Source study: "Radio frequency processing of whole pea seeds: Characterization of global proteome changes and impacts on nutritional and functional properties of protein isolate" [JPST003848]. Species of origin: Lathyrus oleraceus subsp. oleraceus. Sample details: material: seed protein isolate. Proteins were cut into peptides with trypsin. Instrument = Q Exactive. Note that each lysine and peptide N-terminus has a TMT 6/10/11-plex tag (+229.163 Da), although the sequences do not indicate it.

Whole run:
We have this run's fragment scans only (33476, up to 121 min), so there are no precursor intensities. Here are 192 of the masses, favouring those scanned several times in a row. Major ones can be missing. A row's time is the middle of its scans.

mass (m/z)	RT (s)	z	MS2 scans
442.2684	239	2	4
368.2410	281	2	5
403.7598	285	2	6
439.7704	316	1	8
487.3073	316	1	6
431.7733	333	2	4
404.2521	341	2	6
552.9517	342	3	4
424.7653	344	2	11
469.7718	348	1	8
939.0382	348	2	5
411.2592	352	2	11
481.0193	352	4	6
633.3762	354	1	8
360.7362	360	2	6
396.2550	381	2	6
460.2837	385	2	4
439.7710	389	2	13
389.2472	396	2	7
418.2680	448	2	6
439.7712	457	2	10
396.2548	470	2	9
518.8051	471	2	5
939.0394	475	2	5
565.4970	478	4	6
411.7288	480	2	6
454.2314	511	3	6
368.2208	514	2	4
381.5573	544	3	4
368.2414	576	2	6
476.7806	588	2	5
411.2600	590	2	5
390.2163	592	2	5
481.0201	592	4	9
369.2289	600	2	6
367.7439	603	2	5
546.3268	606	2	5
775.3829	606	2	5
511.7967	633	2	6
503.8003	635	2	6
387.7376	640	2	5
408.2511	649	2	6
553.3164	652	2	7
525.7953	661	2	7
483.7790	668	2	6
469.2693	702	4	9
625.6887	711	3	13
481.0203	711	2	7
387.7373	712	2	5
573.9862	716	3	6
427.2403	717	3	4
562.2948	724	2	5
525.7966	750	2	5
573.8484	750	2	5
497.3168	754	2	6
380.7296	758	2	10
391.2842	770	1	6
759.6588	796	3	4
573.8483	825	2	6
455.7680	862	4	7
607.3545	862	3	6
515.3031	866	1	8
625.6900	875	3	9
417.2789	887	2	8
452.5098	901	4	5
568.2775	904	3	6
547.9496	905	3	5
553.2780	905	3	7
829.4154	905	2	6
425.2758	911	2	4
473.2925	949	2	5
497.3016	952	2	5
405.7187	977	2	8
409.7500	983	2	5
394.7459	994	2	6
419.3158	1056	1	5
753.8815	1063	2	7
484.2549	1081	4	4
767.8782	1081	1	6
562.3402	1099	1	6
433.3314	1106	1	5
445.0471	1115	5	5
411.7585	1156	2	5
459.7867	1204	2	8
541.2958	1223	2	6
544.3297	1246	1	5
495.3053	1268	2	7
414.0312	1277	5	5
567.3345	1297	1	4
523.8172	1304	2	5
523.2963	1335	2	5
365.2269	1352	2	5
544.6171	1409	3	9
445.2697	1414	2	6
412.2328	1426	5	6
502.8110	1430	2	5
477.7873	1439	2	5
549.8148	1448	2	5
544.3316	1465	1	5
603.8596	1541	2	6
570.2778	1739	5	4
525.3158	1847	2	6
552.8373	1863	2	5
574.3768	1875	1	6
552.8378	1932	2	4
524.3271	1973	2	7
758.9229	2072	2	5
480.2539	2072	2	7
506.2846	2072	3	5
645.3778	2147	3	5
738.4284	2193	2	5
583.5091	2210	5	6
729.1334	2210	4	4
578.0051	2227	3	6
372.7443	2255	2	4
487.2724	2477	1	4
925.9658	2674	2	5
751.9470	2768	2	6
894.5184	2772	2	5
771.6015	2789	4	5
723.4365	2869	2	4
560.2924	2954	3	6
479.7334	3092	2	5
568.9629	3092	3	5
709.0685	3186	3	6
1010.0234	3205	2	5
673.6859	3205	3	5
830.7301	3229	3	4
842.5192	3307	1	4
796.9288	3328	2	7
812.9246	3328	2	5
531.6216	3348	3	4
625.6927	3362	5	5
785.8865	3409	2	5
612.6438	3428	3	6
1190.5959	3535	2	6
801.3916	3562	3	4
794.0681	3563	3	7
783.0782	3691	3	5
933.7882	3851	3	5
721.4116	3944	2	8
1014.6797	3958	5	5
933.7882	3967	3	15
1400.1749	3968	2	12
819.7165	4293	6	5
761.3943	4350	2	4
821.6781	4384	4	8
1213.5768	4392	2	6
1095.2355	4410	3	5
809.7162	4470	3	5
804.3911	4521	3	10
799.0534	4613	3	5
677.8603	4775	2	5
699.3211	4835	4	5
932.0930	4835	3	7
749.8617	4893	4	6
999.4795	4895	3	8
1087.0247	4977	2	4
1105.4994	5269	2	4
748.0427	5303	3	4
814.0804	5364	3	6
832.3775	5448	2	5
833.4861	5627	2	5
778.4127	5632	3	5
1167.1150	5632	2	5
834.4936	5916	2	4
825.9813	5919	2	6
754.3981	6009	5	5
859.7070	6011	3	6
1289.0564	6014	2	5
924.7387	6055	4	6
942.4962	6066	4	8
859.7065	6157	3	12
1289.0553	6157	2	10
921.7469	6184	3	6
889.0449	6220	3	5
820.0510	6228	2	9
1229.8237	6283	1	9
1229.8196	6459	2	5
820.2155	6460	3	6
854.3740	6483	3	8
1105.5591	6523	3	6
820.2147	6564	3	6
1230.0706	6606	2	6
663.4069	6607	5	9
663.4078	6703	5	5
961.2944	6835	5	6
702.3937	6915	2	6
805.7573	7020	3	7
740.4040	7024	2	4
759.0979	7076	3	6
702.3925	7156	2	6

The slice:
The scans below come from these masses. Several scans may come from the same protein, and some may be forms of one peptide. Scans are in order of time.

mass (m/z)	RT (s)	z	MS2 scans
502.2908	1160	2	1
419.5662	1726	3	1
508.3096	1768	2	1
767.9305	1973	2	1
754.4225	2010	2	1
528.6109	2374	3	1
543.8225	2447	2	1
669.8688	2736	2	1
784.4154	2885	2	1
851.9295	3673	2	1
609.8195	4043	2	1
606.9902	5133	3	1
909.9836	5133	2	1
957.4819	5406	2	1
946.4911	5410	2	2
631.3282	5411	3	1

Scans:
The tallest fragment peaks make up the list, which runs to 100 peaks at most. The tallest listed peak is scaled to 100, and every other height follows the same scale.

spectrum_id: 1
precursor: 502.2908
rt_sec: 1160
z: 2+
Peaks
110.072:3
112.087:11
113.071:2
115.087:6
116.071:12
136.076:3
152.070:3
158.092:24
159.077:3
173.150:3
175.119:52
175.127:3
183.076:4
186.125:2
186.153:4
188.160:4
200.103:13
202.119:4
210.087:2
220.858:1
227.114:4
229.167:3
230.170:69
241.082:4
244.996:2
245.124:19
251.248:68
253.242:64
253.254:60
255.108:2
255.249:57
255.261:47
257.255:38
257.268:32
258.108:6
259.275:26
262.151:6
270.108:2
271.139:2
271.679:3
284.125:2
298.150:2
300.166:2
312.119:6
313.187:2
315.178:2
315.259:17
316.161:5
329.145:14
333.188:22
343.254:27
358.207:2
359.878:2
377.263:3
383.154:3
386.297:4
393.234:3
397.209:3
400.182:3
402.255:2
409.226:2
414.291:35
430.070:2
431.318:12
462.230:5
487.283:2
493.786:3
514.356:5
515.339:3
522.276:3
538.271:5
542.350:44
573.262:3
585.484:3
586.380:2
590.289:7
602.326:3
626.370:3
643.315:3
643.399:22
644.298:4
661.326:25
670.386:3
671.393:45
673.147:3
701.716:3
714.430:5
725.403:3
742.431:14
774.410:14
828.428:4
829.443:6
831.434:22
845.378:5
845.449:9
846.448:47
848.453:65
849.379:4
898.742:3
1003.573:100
Potential peptides:
- LAQEASR, probability 99%
Protein: a variant or close relative of Histone H2B (KIW84_076102, A0A9D4VVF3)
Annotation: 175.119 -> y1, 262.151 -> y2, 333.188 -> y3, 462.230 -> y4, 590.289 -> y5, 661.326 -> y6, 343.254 -> b1, 414.291 -> b2, 542.350 -> b3, 671.393 -> b4, 742.431 -> b5, 158.092 -> y1-NH3, 245.124 -> y2-NH3, 315.178 -> y3-H2O, 316.161 -> y3-NH3, 573.262 -> y5-NH3, 643.315 -> y6-H2O, 644.298 -> y6-NH3, 725.403 -> b5-NH3, 315.259 -> a1, 386.297 -> a2, 514.356 -> a3, 643.399 -> a4, 714.430 -> a5, 1003.573 -> precursor, 329.145 -> internal-AQE, 400.182 -> internal-AQEA, 112.087 -> Imm-R-NH3, 230.170 -> tag ion

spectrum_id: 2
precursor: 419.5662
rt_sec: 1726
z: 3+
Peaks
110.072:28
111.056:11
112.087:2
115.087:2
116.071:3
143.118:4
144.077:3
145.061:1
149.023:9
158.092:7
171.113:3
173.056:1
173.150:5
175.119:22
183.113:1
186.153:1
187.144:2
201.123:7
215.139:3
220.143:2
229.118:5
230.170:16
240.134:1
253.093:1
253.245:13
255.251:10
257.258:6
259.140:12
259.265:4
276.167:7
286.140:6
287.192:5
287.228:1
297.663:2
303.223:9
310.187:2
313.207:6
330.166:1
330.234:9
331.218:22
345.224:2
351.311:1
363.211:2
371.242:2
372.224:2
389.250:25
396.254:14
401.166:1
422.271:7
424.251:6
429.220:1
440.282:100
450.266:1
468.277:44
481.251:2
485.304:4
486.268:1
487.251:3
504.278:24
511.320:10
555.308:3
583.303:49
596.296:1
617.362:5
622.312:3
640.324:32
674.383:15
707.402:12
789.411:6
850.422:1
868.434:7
Potential peptides:
- THDGLDLTR, probability 99%
Protein: Guanosine nucleotide diphosphate dissociation inhibitor (KIW84_071644, A0A9D4VKR1)
Annotation: 175.119 -> y1, 276.167 -> y2, 389.250 -> y3, 504.278 -> y4, 617.362 -> y5, 674.383 -> y6, 789.411 -> y7, 331.218 -> b1, 468.277 -> b2, 583.303 -> b3, 640.324 -> b4, 868.434 -> b6, 158.092 -> y1-NH3, 259.140 -> y2-NH3, 371.242 -> y3-H2O, 372.224 -> y3-NH3, 486.268 -> y4-H2O, 487.251 -> y4-NH3, 450.266 -> b2-H2O, 622.312 -> b4-H2O, 850.422 -> b6-H2O, 303.223 -> a1, 440.282 -> a2, 555.308 -> a3, 143.118 -> internal-GL-CO, 145.061 -> internal-DG-CO, 171.113 -> internal-GL, 173.056 -> internal-DG, 187.144 -> internal-LT-CO, 201.123 -> internal-LD-CO, 215.139 -> internal-LT, 229.118 -> internal-LD, 253.093 -> internal-HD, 286.140 -> internal-DGL, 330.166 -> internal-DLT, 401.166 -> internal-DGLD, 110.072 -> Imm-H, 112.087 -> Imm-R-NH3, 230.170 -> tag ion

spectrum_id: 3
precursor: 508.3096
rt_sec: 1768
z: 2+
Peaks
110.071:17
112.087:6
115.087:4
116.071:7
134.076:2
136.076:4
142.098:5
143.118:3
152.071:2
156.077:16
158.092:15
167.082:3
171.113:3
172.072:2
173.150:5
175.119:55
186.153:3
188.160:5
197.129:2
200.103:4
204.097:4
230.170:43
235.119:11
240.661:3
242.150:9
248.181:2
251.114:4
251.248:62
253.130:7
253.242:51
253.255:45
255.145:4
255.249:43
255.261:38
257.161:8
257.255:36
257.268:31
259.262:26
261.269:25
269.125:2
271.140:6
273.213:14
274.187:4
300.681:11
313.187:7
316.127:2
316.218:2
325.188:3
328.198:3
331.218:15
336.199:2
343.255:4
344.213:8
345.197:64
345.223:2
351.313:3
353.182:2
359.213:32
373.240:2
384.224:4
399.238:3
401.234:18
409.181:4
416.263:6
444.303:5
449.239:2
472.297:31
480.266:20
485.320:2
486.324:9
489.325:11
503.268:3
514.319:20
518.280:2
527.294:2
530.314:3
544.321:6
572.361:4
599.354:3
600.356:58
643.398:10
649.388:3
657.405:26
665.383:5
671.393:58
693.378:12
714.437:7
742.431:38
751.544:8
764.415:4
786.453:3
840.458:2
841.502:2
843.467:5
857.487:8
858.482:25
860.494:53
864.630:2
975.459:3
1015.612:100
Potential peptides:
- EIQAAVR, probability 99%
Protein: a variant or close relative of Histone H2B (KIW84_076102, A0A9D4VVF3)
Annotation: 175.119 -> y1, 274.187 -> y2, 345.223 -> y3, 416.263 -> y4, 544.321 -> y5, 657.405 -> y6, 359.213 -> b1, 472.297 -> b2, 600.356 -> b3, 671.393 -> b4, 742.431 -> b5, 841.502 -> b6, 158.092 -> y1-NH3, 257.161 -> y2-NH3, 328.198 -> y3-NH3, 399.238 -> y4-NH3, 527.294 -> y5-NH3, 331.218 -> a1, 444.303 -> a2, 572.361 -> a3, 643.398 -> a4, 714.437 -> a5, 1015.612 -> precursor, 242.150 -> internal-AAV, 271.140 -> internal-QAA, 313.187 -> internal-IQA, 384.224 -> internal-IQAA, 112.087 -> Imm-R-NH3, 230.170 -> tag ion

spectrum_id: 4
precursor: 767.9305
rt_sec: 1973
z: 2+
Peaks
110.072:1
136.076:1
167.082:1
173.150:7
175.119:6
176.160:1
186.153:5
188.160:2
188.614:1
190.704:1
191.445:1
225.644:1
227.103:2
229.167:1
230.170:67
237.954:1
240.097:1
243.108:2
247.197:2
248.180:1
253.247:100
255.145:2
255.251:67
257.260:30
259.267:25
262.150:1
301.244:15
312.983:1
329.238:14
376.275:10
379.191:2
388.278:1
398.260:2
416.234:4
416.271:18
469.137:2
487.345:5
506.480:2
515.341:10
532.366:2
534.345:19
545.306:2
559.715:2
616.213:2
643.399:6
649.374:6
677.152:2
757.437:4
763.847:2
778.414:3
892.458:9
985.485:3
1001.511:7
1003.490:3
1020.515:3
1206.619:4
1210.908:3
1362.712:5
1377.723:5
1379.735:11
Potential peptides:
- VSVQNEDGTK, probability 99%
Protein: a variant or close relative of Mediator of RNA polymerase II transcription subunit 36a (KIW84_066277, A0A9D4WHB5)
Annotation: 376.275 -> y1, 534.345 -> y3, 649.374 -> y4, 778.414 -> y5, 892.458 -> y6, 1020.515 -> y7, 1206.619 -> y9, 329.238 -> b1, 416.271 -> b2, 515.341 -> b3, 643.399 -> b4, 757.437 -> b5, 1001.511 -> b7, 1003.490 -> y7-NH3, 398.260 -> b2-H2O, 301.244 -> a1, 388.278 -> a2, 487.345 -> a3, 230.170 -> tag ion

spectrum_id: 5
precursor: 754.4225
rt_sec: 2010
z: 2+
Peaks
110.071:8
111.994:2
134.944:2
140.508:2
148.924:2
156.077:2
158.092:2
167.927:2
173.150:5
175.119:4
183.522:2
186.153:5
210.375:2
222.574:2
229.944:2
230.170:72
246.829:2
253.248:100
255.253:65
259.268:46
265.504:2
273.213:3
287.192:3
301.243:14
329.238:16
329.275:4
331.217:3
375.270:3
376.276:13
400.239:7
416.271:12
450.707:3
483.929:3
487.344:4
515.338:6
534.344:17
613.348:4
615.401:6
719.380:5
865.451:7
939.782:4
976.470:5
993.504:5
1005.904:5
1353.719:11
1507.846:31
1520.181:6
Potential peptides:
- VSVQSEDGTK, probability 85%
Protein: Mediator of RNA polymerase II transcription subunit 36a (KIW84_066277, A0A9D4WHB5)
Annotation: 376.276 -> y1, 534.344 -> y3, 865.451 -> y6, 993.504 -> y7, 329.238 -> b1, 416.271 -> b2, 515.338 -> b3, 976.470 -> y7-NH3, 301.243 -> a1, 487.344 -> a3, 230.170 -> tag ion

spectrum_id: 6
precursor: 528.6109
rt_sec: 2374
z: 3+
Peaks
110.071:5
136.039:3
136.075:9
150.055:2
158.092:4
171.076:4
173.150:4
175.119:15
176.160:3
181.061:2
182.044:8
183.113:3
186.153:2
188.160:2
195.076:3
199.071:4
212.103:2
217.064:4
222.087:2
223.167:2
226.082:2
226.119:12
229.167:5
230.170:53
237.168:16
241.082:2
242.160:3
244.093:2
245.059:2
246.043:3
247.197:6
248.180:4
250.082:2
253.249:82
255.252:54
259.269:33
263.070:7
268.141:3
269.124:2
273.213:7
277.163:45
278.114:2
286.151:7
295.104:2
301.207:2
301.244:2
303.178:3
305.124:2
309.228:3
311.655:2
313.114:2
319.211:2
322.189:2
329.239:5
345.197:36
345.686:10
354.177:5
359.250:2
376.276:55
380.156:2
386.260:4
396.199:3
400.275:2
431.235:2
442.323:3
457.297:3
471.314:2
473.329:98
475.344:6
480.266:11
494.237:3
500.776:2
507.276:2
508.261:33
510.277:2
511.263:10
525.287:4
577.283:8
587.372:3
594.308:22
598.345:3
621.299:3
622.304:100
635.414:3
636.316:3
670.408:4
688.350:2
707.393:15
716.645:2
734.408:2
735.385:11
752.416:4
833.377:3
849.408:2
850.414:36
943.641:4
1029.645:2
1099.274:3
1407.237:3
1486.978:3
Potential peptides:
- DYNIDM(+15.99)NPK, probability 99%
Protein: Guanosine nucleotide diphosphate dissociation inhibitor (KIW84_071644, A0A9D4VKR1)
Annotation: 376.276 -> y1, 473.329 -> y2, 237.168 -> y2²⁺, 587.372 -> y3, 734.408 -> y4, 345.197 -> b1, 508.261 -> b2, 622.304 -> b3, 735.385 -> b4, 850.414 -> b5, 359.250 -> y1-NH3, 670.408 -> y4-CH4SO, 480.266 -> a2, 594.308 -> a3, 707.393 -> a4, 507.276 -> precursor-CH4SO³⁺, 212.103 -> internal-NP, 263.070 -> internal-DM(+15.99), 278.114 -> internal-YN, 136.075 -> Imm-Y, 230.170 -> tag ion

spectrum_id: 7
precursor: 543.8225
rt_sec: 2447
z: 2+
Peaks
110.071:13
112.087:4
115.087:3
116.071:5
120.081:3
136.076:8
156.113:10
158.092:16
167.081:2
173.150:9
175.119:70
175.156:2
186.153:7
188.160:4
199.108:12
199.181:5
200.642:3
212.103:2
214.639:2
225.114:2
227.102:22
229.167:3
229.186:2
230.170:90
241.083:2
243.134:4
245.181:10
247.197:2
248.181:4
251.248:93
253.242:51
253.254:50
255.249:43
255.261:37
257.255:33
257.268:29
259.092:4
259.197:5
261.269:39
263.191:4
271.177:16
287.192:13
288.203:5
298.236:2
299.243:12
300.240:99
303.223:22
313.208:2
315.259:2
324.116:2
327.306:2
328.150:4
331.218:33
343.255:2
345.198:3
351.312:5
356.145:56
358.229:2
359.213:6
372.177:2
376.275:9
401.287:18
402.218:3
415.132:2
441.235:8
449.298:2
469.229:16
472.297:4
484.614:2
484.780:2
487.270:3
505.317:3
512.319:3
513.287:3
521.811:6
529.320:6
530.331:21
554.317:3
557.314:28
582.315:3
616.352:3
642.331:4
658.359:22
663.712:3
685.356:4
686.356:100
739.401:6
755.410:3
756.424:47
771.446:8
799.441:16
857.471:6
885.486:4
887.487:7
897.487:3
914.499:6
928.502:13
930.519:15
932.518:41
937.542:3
Potential peptides:
- TPEEILR, probability 90%
Protein: Desiccation-related protein PCC13-62 (KIW84_014454, A0A9D5BN09)
Annotation: 175.119 -> y1, 288.203 -> y2, 401.287 -> y3, 530.331 -> y4, 756.424 -> y6, 331.218 -> b1, 557.314 -> b3, 686.356 -> b4, 799.441 -> b5, 158.092 -> y1-NH3, 271.177 -> y2-NH3, 512.319 -> y4-H2O, 739.401 -> y6-NH3, 303.223 -> a1, 529.320 -> a3, 658.359 -> a4, 771.446 -> a5, 356.145 -> internal-PEE, 372.177 -> internal-EEI, 469.229 -> internal-PEEI, 582.315 -> internal-PEEIL, 112.087 -> Imm-R-NH3, 230.170 -> tag ion

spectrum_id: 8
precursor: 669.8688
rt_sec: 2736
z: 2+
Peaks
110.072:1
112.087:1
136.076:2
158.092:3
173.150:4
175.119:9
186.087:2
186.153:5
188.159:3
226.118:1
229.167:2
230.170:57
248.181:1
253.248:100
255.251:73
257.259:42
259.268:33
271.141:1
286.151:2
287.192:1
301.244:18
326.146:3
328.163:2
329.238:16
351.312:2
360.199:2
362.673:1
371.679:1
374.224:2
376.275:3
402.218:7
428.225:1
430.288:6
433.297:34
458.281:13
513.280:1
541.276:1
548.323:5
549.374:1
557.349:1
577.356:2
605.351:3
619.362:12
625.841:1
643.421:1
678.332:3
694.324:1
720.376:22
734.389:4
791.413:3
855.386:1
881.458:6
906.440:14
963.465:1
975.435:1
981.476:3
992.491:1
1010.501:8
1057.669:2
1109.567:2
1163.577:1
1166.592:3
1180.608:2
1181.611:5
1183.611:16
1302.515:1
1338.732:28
Potential peptides:
- VEFDADGK, probability 99%
Protein: Guanosine nucleotide diphosphate dissociation inhibitor (KIW84_071644, A0A9D4VKR1)
Annotation: 376.275 -> y1, 433.297 -> y2, 548.323 -> y3, 619.362 -> y4, 734.389 -> y5, 881.458 -> y6, 1010.501 -> y7, 329.238 -> b1, 458.281 -> b2, 605.351 -> b3, 720.376 -> b4, 791.413 -> b5, 906.440 -> b6, 963.465 -> b7, 992.491 -> y7-H2O, 301.244 -> a1, 430.288 -> a2, 577.356 -> a3, 1338.732 -> precursor, 230.170 -> tag ion

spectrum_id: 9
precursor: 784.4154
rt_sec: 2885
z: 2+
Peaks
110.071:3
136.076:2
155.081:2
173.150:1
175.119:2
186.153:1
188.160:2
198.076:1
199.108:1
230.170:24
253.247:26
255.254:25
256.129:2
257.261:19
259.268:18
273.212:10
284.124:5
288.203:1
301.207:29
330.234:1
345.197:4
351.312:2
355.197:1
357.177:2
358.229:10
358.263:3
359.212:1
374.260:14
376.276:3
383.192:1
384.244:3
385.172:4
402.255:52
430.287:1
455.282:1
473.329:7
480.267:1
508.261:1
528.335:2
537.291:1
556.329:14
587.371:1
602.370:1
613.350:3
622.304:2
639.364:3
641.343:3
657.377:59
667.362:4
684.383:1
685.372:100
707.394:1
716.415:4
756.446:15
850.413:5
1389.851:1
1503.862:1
Against scan 6, the neutral mass is about 15.99 Da lighter. Shared peaks include that scan's b1, b2, b3, b5, y1, y2 and y3.
Potential peptides:
- DYNIDMNPK, probability 90%
Protein: Guanosine nucleotide diphosphate dissociation inhibitor (KIW84_071644, A0A9D4VKR1)
Annotation: 376.276 -> y1, 473.329 -> y2, 587.371 -> y3, 345.197 -> b1, 508.261 -> b2, 622.304 -> b3, 850.413 -> b5, 358.263 -> y1-H2O, 480.267 -> a2, 136.076 -> Imm-Y, 230.170 -> tag ion

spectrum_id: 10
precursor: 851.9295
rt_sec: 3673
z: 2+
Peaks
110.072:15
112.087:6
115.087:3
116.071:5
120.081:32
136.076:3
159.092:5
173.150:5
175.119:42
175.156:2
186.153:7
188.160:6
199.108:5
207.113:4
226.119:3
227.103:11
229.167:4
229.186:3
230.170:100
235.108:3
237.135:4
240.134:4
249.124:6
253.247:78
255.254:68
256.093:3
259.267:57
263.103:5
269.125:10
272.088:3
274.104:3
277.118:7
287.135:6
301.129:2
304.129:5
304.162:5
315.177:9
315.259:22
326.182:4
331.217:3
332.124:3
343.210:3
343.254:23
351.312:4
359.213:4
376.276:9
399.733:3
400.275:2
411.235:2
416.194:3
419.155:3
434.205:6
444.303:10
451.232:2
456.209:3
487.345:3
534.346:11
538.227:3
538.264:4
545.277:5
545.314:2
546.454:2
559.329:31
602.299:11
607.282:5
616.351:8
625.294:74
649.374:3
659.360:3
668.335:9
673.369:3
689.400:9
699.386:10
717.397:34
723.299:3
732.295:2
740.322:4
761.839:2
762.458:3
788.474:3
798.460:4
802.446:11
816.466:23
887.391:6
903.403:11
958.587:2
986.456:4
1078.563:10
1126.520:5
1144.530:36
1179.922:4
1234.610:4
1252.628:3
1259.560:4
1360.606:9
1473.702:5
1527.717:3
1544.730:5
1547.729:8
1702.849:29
Potential peptides:
- LTDGTVFDSSFER, probability 99%
Protein: peptidylprolyl isomerase (KIW84_046115, A0A9D4XL02)
Annotation: 175.119 -> y1, 304.162 -> y2, 451.232 -> y3, 538.264 -> y4, 625.294 -> y5, 740.322 -> y6, 887.391 -> y7, 986.456 -> y8, 1144.530 -> y10, 1259.560 -> y11, 1360.606 -> y12, 343.254 -> b1, 444.303 -> b2, 559.329 -> b3, 616.351 -> b4, 717.397 -> b5, 816.466 -> b6, 1078.563 -> b8, 1252.628 -> b10, 287.135 -> y2-NH3, 434.205 -> y3-NH3, 607.282 -> y5-H2O, 723.299 -> y6-NH3, 1126.520 -> y10-H2O, 699.386 -> b5-H2O, 798.460 -> b6-H2O, 1234.610 -> b10-H2O, 315.259 -> a1, 689.400 -> a5, 788.474 -> a6, 1702.849 -> precursor, 256.093 -> internal-TDG-H2O, 274.104 -> internal-TDG, 112.087 -> Imm-R-NH3, 120.081 -> Imm-F, 230.170 -> tag ion

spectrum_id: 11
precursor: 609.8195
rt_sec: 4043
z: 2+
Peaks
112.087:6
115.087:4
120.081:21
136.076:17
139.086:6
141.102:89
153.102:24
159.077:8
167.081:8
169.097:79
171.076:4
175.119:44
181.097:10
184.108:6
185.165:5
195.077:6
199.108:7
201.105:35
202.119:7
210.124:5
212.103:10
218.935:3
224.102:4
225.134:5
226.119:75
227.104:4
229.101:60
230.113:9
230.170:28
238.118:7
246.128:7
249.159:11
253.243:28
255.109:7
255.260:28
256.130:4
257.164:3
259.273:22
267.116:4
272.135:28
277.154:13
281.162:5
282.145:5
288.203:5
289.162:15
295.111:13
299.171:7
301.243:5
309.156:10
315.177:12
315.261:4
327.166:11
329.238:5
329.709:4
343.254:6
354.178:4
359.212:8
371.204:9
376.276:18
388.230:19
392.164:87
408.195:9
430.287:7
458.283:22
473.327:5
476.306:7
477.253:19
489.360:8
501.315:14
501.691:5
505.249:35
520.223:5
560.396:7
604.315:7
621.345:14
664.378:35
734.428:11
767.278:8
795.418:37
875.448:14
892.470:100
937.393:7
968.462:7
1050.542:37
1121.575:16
Potential peptides: none found

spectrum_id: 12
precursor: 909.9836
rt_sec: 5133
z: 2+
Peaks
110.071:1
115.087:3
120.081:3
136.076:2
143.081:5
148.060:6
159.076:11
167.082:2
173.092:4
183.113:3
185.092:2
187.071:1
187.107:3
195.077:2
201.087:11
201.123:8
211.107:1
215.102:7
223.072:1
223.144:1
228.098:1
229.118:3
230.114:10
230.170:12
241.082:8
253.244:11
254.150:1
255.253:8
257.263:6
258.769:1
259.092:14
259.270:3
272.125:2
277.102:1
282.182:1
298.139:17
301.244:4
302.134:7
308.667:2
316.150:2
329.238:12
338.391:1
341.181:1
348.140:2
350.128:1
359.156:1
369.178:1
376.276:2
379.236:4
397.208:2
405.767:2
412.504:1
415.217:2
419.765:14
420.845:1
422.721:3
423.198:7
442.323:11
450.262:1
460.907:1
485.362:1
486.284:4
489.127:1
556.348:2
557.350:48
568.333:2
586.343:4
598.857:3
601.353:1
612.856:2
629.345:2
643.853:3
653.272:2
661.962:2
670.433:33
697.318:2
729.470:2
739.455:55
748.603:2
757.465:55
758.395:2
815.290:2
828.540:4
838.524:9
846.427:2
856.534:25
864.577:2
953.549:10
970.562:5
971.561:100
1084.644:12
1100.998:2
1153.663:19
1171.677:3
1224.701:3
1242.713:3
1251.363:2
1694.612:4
Potential peptides:
- VLDLSVDLSAASAAEE, probability 99%
Protein: Guanosine nucleotide diphosphate dissociation inhibitor (KIW84_071644, A0A9D4VKR1)
Annotation: 148.060 -> y1, 277.102 -> y2, 348.140 -> y3, 329.238 -> b1, 442.323 -> b2, 557.350 -> b3, 670.433 -> b4, 757.465 -> b5, 856.534 -> b6, 971.561 -> b7, 1084.644 -> b8, 1171.677 -> b9, 1242.713 -> b10, 259.092 -> y2-H2O, 739.455 -> b5-H2O, 838.524 -> b6-H2O, 953.549 -> b7-H2O, 1153.663 -> b9-H2O, 1224.701 -> b10-H2O, 301.244 -> a1, 729.470 -> a5, 828.540 -> a6, 115.087 -> internal-AA-CO, 143.081 -> internal-AA, 159.076 -> internal-SA, 173.092 -> internal-AE-CO, 183.113 -> internal-LS-H2O, 187.107 -> internal-SV, 201.087 -> internal-AE, 201.123 -> internal-LS, 215.102 -> internal-VD, 229.118 -> internal-LD, 230.114 -> internal-SAA, 272.125 -> internal-AAE, 298.139 -> internal-DLS-H2O, 302.134 -> internal-SVD, 316.150 -> internal-DLS, 359.156 -> internal-SAAE, 415.217 -> internal-DLSV, 230.170 -> tag ion

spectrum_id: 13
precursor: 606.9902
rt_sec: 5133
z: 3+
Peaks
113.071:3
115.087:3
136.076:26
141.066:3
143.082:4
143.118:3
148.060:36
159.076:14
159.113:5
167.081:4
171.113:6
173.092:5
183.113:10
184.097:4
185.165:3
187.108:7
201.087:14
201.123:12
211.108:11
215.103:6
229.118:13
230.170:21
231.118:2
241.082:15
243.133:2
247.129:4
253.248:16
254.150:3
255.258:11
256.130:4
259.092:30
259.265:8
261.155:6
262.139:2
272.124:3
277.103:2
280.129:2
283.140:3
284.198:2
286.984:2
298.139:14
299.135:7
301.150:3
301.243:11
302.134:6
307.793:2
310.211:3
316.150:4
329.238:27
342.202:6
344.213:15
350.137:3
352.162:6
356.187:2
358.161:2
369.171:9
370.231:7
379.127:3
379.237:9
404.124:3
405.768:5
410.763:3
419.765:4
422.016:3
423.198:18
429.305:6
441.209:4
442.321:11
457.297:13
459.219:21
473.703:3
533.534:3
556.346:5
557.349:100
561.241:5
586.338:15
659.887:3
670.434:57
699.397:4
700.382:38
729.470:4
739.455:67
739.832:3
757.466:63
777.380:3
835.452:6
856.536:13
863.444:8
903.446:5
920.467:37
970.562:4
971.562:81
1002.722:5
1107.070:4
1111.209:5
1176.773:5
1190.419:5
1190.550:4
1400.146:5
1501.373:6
The same neutral mass as scan 12, in a different charge state and at about the same time. Recurring here: scan 12's b2, b3, b4, b5, b6, b7, y1 and y2.
Potential peptides:
- VLDLSVDLSAASAAEE, probability 99%
Protein: Guanosine nucleotide diphosphate dissociation inhibitor (KIW84_071644, A0A9D4VKR1)
Annotation: 148.060 -> y1, 277.103 -> y2, 329.238 -> b1, 442.321 -> b2, 557.349 -> b3, 670.434 -> b4, 757.466 -> b5, 856.536 -> b6, 971.562 -> b7, 259.092 -> y2-H2O, 739.455 -> b5-H2O, 301.243 -> a1, 729.470 -> a5, 115.087 -> internal-AA-CO, 141.066 -> internal-SA-H2O, 143.082 -> internal-AA, 159.076 -> internal-SA, 159.113 -> internal-SV-CO, 173.092 -> internal-AE-CO, 183.113 -> internal-LS-H2O, 187.108 -> internal-SV, 201.087 -> internal-AE, 201.123 -> internal-LS, 215.103 -> internal-VD, 229.118 -> internal-LD, 272.124 -> internal-AAE, 298.139 -> internal-DLS-H2O, 301.150 -> internal-AASA, 302.134 -> internal-SVD, 316.150 -> internal-DLS, 342.202 -> internal-LDL, 230.170 -> tag ion

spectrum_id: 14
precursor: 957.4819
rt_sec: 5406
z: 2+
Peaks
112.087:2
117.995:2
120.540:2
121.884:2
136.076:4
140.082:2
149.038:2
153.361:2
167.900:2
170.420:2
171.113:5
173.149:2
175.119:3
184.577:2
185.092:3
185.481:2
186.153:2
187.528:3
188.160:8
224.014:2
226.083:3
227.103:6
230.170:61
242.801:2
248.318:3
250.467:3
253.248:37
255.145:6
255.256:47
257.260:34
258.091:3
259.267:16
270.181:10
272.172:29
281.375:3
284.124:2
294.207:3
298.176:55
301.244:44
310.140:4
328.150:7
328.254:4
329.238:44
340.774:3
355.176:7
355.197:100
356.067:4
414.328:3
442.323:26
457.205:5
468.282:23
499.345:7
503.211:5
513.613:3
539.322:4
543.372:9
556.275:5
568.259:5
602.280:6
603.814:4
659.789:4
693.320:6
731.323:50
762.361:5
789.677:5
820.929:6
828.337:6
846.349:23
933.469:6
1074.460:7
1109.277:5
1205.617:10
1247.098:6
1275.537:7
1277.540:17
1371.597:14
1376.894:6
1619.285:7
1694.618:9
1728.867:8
Potential peptides:
- VLTPAEIDDYLGEVE with a sodium ion in place of a proton (+21.982 Da); the site is not settled, probability 90%
Protein: Proteasome subunit alpha type (KIW84_010262, A0A9D4YJD4)
Annotation: 568.259 -> y5, 731.323 -> y6, 846.349 -> y7, 1074.460 -> y9, 1371.597 -> y12, 329.238 -> b1, 442.323 -> b2, 543.372 -> b3, 828.337 -> y7-H2O, 301.244 -> a1, 414.328 -> a2, 136.076 -> Imm-Y, 230.170 -> tag ion

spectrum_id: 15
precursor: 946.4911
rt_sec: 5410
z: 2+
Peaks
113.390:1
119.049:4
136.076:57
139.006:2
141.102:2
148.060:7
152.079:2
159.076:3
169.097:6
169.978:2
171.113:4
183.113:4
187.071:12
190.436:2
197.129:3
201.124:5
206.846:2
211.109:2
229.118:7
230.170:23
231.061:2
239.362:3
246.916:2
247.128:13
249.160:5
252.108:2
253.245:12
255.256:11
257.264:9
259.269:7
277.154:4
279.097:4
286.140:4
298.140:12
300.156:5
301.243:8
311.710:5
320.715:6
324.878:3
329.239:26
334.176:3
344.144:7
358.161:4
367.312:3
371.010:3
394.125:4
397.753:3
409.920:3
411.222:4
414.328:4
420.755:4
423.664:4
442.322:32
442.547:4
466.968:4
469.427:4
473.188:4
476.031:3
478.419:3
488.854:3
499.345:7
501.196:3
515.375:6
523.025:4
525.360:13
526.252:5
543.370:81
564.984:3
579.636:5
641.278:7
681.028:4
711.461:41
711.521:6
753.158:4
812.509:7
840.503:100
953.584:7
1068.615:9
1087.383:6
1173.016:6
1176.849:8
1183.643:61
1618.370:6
Relative to scan 14, this peptide measures about 21.98 Da lighter. The peaks in common include that scan's b1, b2 and b3.
Potential peptides:
- VLTPAEIDDYLGEVE, probability 99%
Protein: Proteasome subunit alpha type (KIW84_010262, A0A9D4YJD4)
Annotation: 148.060 -> y1, 247.128 -> y2, 329.239 -> b1, 442.322 -> b2, 543.370 -> b3, 711.461 -> b5, 840.503 -> b6, 953.584 -> b7, 1068.615 -> b8, 1183.643 -> b9, 229.118 -> y2-H2O, 358.161 -> y3-H2O, 525.360 -> b3-H2O, 301.243 -> a1, 414.328 -> a2, 515.375 -> a3, 812.509 -> a6, 141.102 -> internal-PA-CO, 159.076 -> internal-GE-CO, 169.097 -> internal-PA, 171.113 -> internal-LG, 187.071 -> internal-GE, 231.061 -> internal-DD, 249.160 -> internal-YL-CO, 277.154 -> internal-YL, 279.097 -> internal-DY, 286.140 -> internal-GEV, 298.140 -> internal-PAE, 300.156 -> internal-LGE, 334.176 -> internal-YLG, 344.144 -> internal-IDD, 394.125 -> internal-DDY, 411.222 -> internal-PAEI, 473.188 -> internal-EIDD, 526.252 -> internal-PAEID, 641.278 -> internal-PAEIDD, 136.076 -> Imm-Y, 230.170 -> tag ion

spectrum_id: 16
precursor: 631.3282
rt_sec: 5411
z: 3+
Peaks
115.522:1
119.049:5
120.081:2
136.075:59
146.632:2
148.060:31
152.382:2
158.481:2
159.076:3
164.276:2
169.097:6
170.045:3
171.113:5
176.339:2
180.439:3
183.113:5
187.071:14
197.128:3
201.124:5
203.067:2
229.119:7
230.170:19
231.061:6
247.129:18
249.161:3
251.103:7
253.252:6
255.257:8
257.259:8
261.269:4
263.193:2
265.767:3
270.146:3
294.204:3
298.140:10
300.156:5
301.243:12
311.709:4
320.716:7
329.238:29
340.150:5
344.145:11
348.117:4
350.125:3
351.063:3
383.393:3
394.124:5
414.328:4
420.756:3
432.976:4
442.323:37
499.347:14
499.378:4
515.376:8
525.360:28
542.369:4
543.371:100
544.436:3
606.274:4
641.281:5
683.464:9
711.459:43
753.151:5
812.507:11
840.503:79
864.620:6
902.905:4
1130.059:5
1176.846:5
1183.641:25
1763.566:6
Same neutral mass as scan 15, in a different charge state and at about the same time. Recurring here: scan 15's b1, b2, b3, b5, b6, b9, y1 and y2.
Potential peptides:
- VLTPAEIDDYLGEVE, probability 99%
Protein: Proteasome subunit alpha type (KIW84_010262, A0A9D4YJD4)
Annotation: 148.060 -> y1, 247.129 -> y2, 329.238 -> b1, 442.323 -> b2, 543.371 -> b3, 711.459 -> b5, 840.503 -> b6, 1183.641 -> b9, 229.119 -> y2-H2O, 525.360 -> b3-H2O, 301.243 -> a1, 414.328 -> a2, 515.376 -> a3, 683.464 -> a5, 812.507 -> a6, 159.076 -> internal-GE-CO, 169.097 -> internal-PA, 171.113 -> internal-LG, 187.071 -> internal-GE, 203.067 -> internal-DD-CO, 231.061 -> internal-DD, 270.146 -> internal-TPA, 298.140 -> internal-PAE, 300.156 -> internal-LGE, 344.145 -> internal-IDD, 394.124 -> internal-DDY, 641.281 -> internal-PAEIDD, 136.075 -> Imm-Y, 230.170 -> tag ion

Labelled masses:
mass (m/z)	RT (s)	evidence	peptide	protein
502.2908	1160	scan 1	LAQEASR	a variant or close relative of Histone H2B (A0A9D4VVF3)
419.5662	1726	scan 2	THDGLDLTR	Guanosine nucleotide diphosphate dissociation inhibitor (A0A9D4VKR1)
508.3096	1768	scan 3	EIQAAVR	a variant or close relative of Histone H2B (A0A9D4VVF3)
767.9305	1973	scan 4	VSVQNEDGTK	a variant or close relative of Mediator of RNA polymerase II transcription subunit 36a (A0A9D4WHB5)
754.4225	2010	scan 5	VSVQSEDGTK	Mediator of RNA polymerase II transcription subunit 36a (A0A9D4WHB5)
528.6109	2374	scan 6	DYNIDM(+15.99)NPK	Guanosine nucleotide diphosphate dissociation inhibitor (A0A9D4VKR1)
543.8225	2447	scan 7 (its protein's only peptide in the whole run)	TPEEILR	Desiccation-related protein PCC13-62 (A0A9D5BN09) (rests on one peptide)
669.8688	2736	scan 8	VEFDADGK	Guanosine nucleotide diphosphate dissociation inhibitor (A0A9D4VKR1)
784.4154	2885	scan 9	DYNIDMNPK	Guanosine nucleotide diphosphate dissociation inhibitor (A0A9D4VKR1)
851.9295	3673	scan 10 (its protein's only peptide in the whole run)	LTDGTVFDSSFER	peptidylprolyl isomerase (A0A9D4XL02) (rests on one peptide)
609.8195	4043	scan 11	unknown	-
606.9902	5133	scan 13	VLDLSVDLSAASAAEE	Guanosine nucleotide diphosphate dissociation inhibitor (A0A9D4VKR1)
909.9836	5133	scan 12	VLDLSVDLSAASAAEE	Guanosine nucleotide diphosphate dissociation inhibitor (A0A9D4VKR1)
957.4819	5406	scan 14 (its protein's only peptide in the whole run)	VLTPAEIDDYLGEVE and a sodium ion in place of a proton (+21.982 Da), position not fixed by the fragments	Proteasome subunit alpha type (A0A9D4YJD4) (rests on one peptide)
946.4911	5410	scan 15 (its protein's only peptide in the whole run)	VLTPAEIDDYLGEVE	Proteasome subunit alpha type (A0A9D4YJD4) (rests on one peptide)
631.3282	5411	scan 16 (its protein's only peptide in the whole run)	VLTPAEIDDYLGEVE	Proteasome subunit alpha type (A0A9D4YJD4) (rests on one peptide)

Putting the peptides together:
- Scans 1 and 3: 2 peptides of Histone H2B (KIW84_076102, A0A9D4VVF3) or of its close relatives.
- Scans 2, 6, 8, 9, 12 and 13: 4 peptides of Guanosine nucleotide diphosphate dissociation inhibitor (KIW84_071644, A0A9D4VKR1). These scans cover residues 70-78, 156-164, 258-265 and 429-444 of its 444 residues.
- Scans 4 and 5: 2 peptides of Mediator of RNA polymerase II transcription subunit 36a (KIW84_066277, A0A9D4WHB5) or of its close relatives.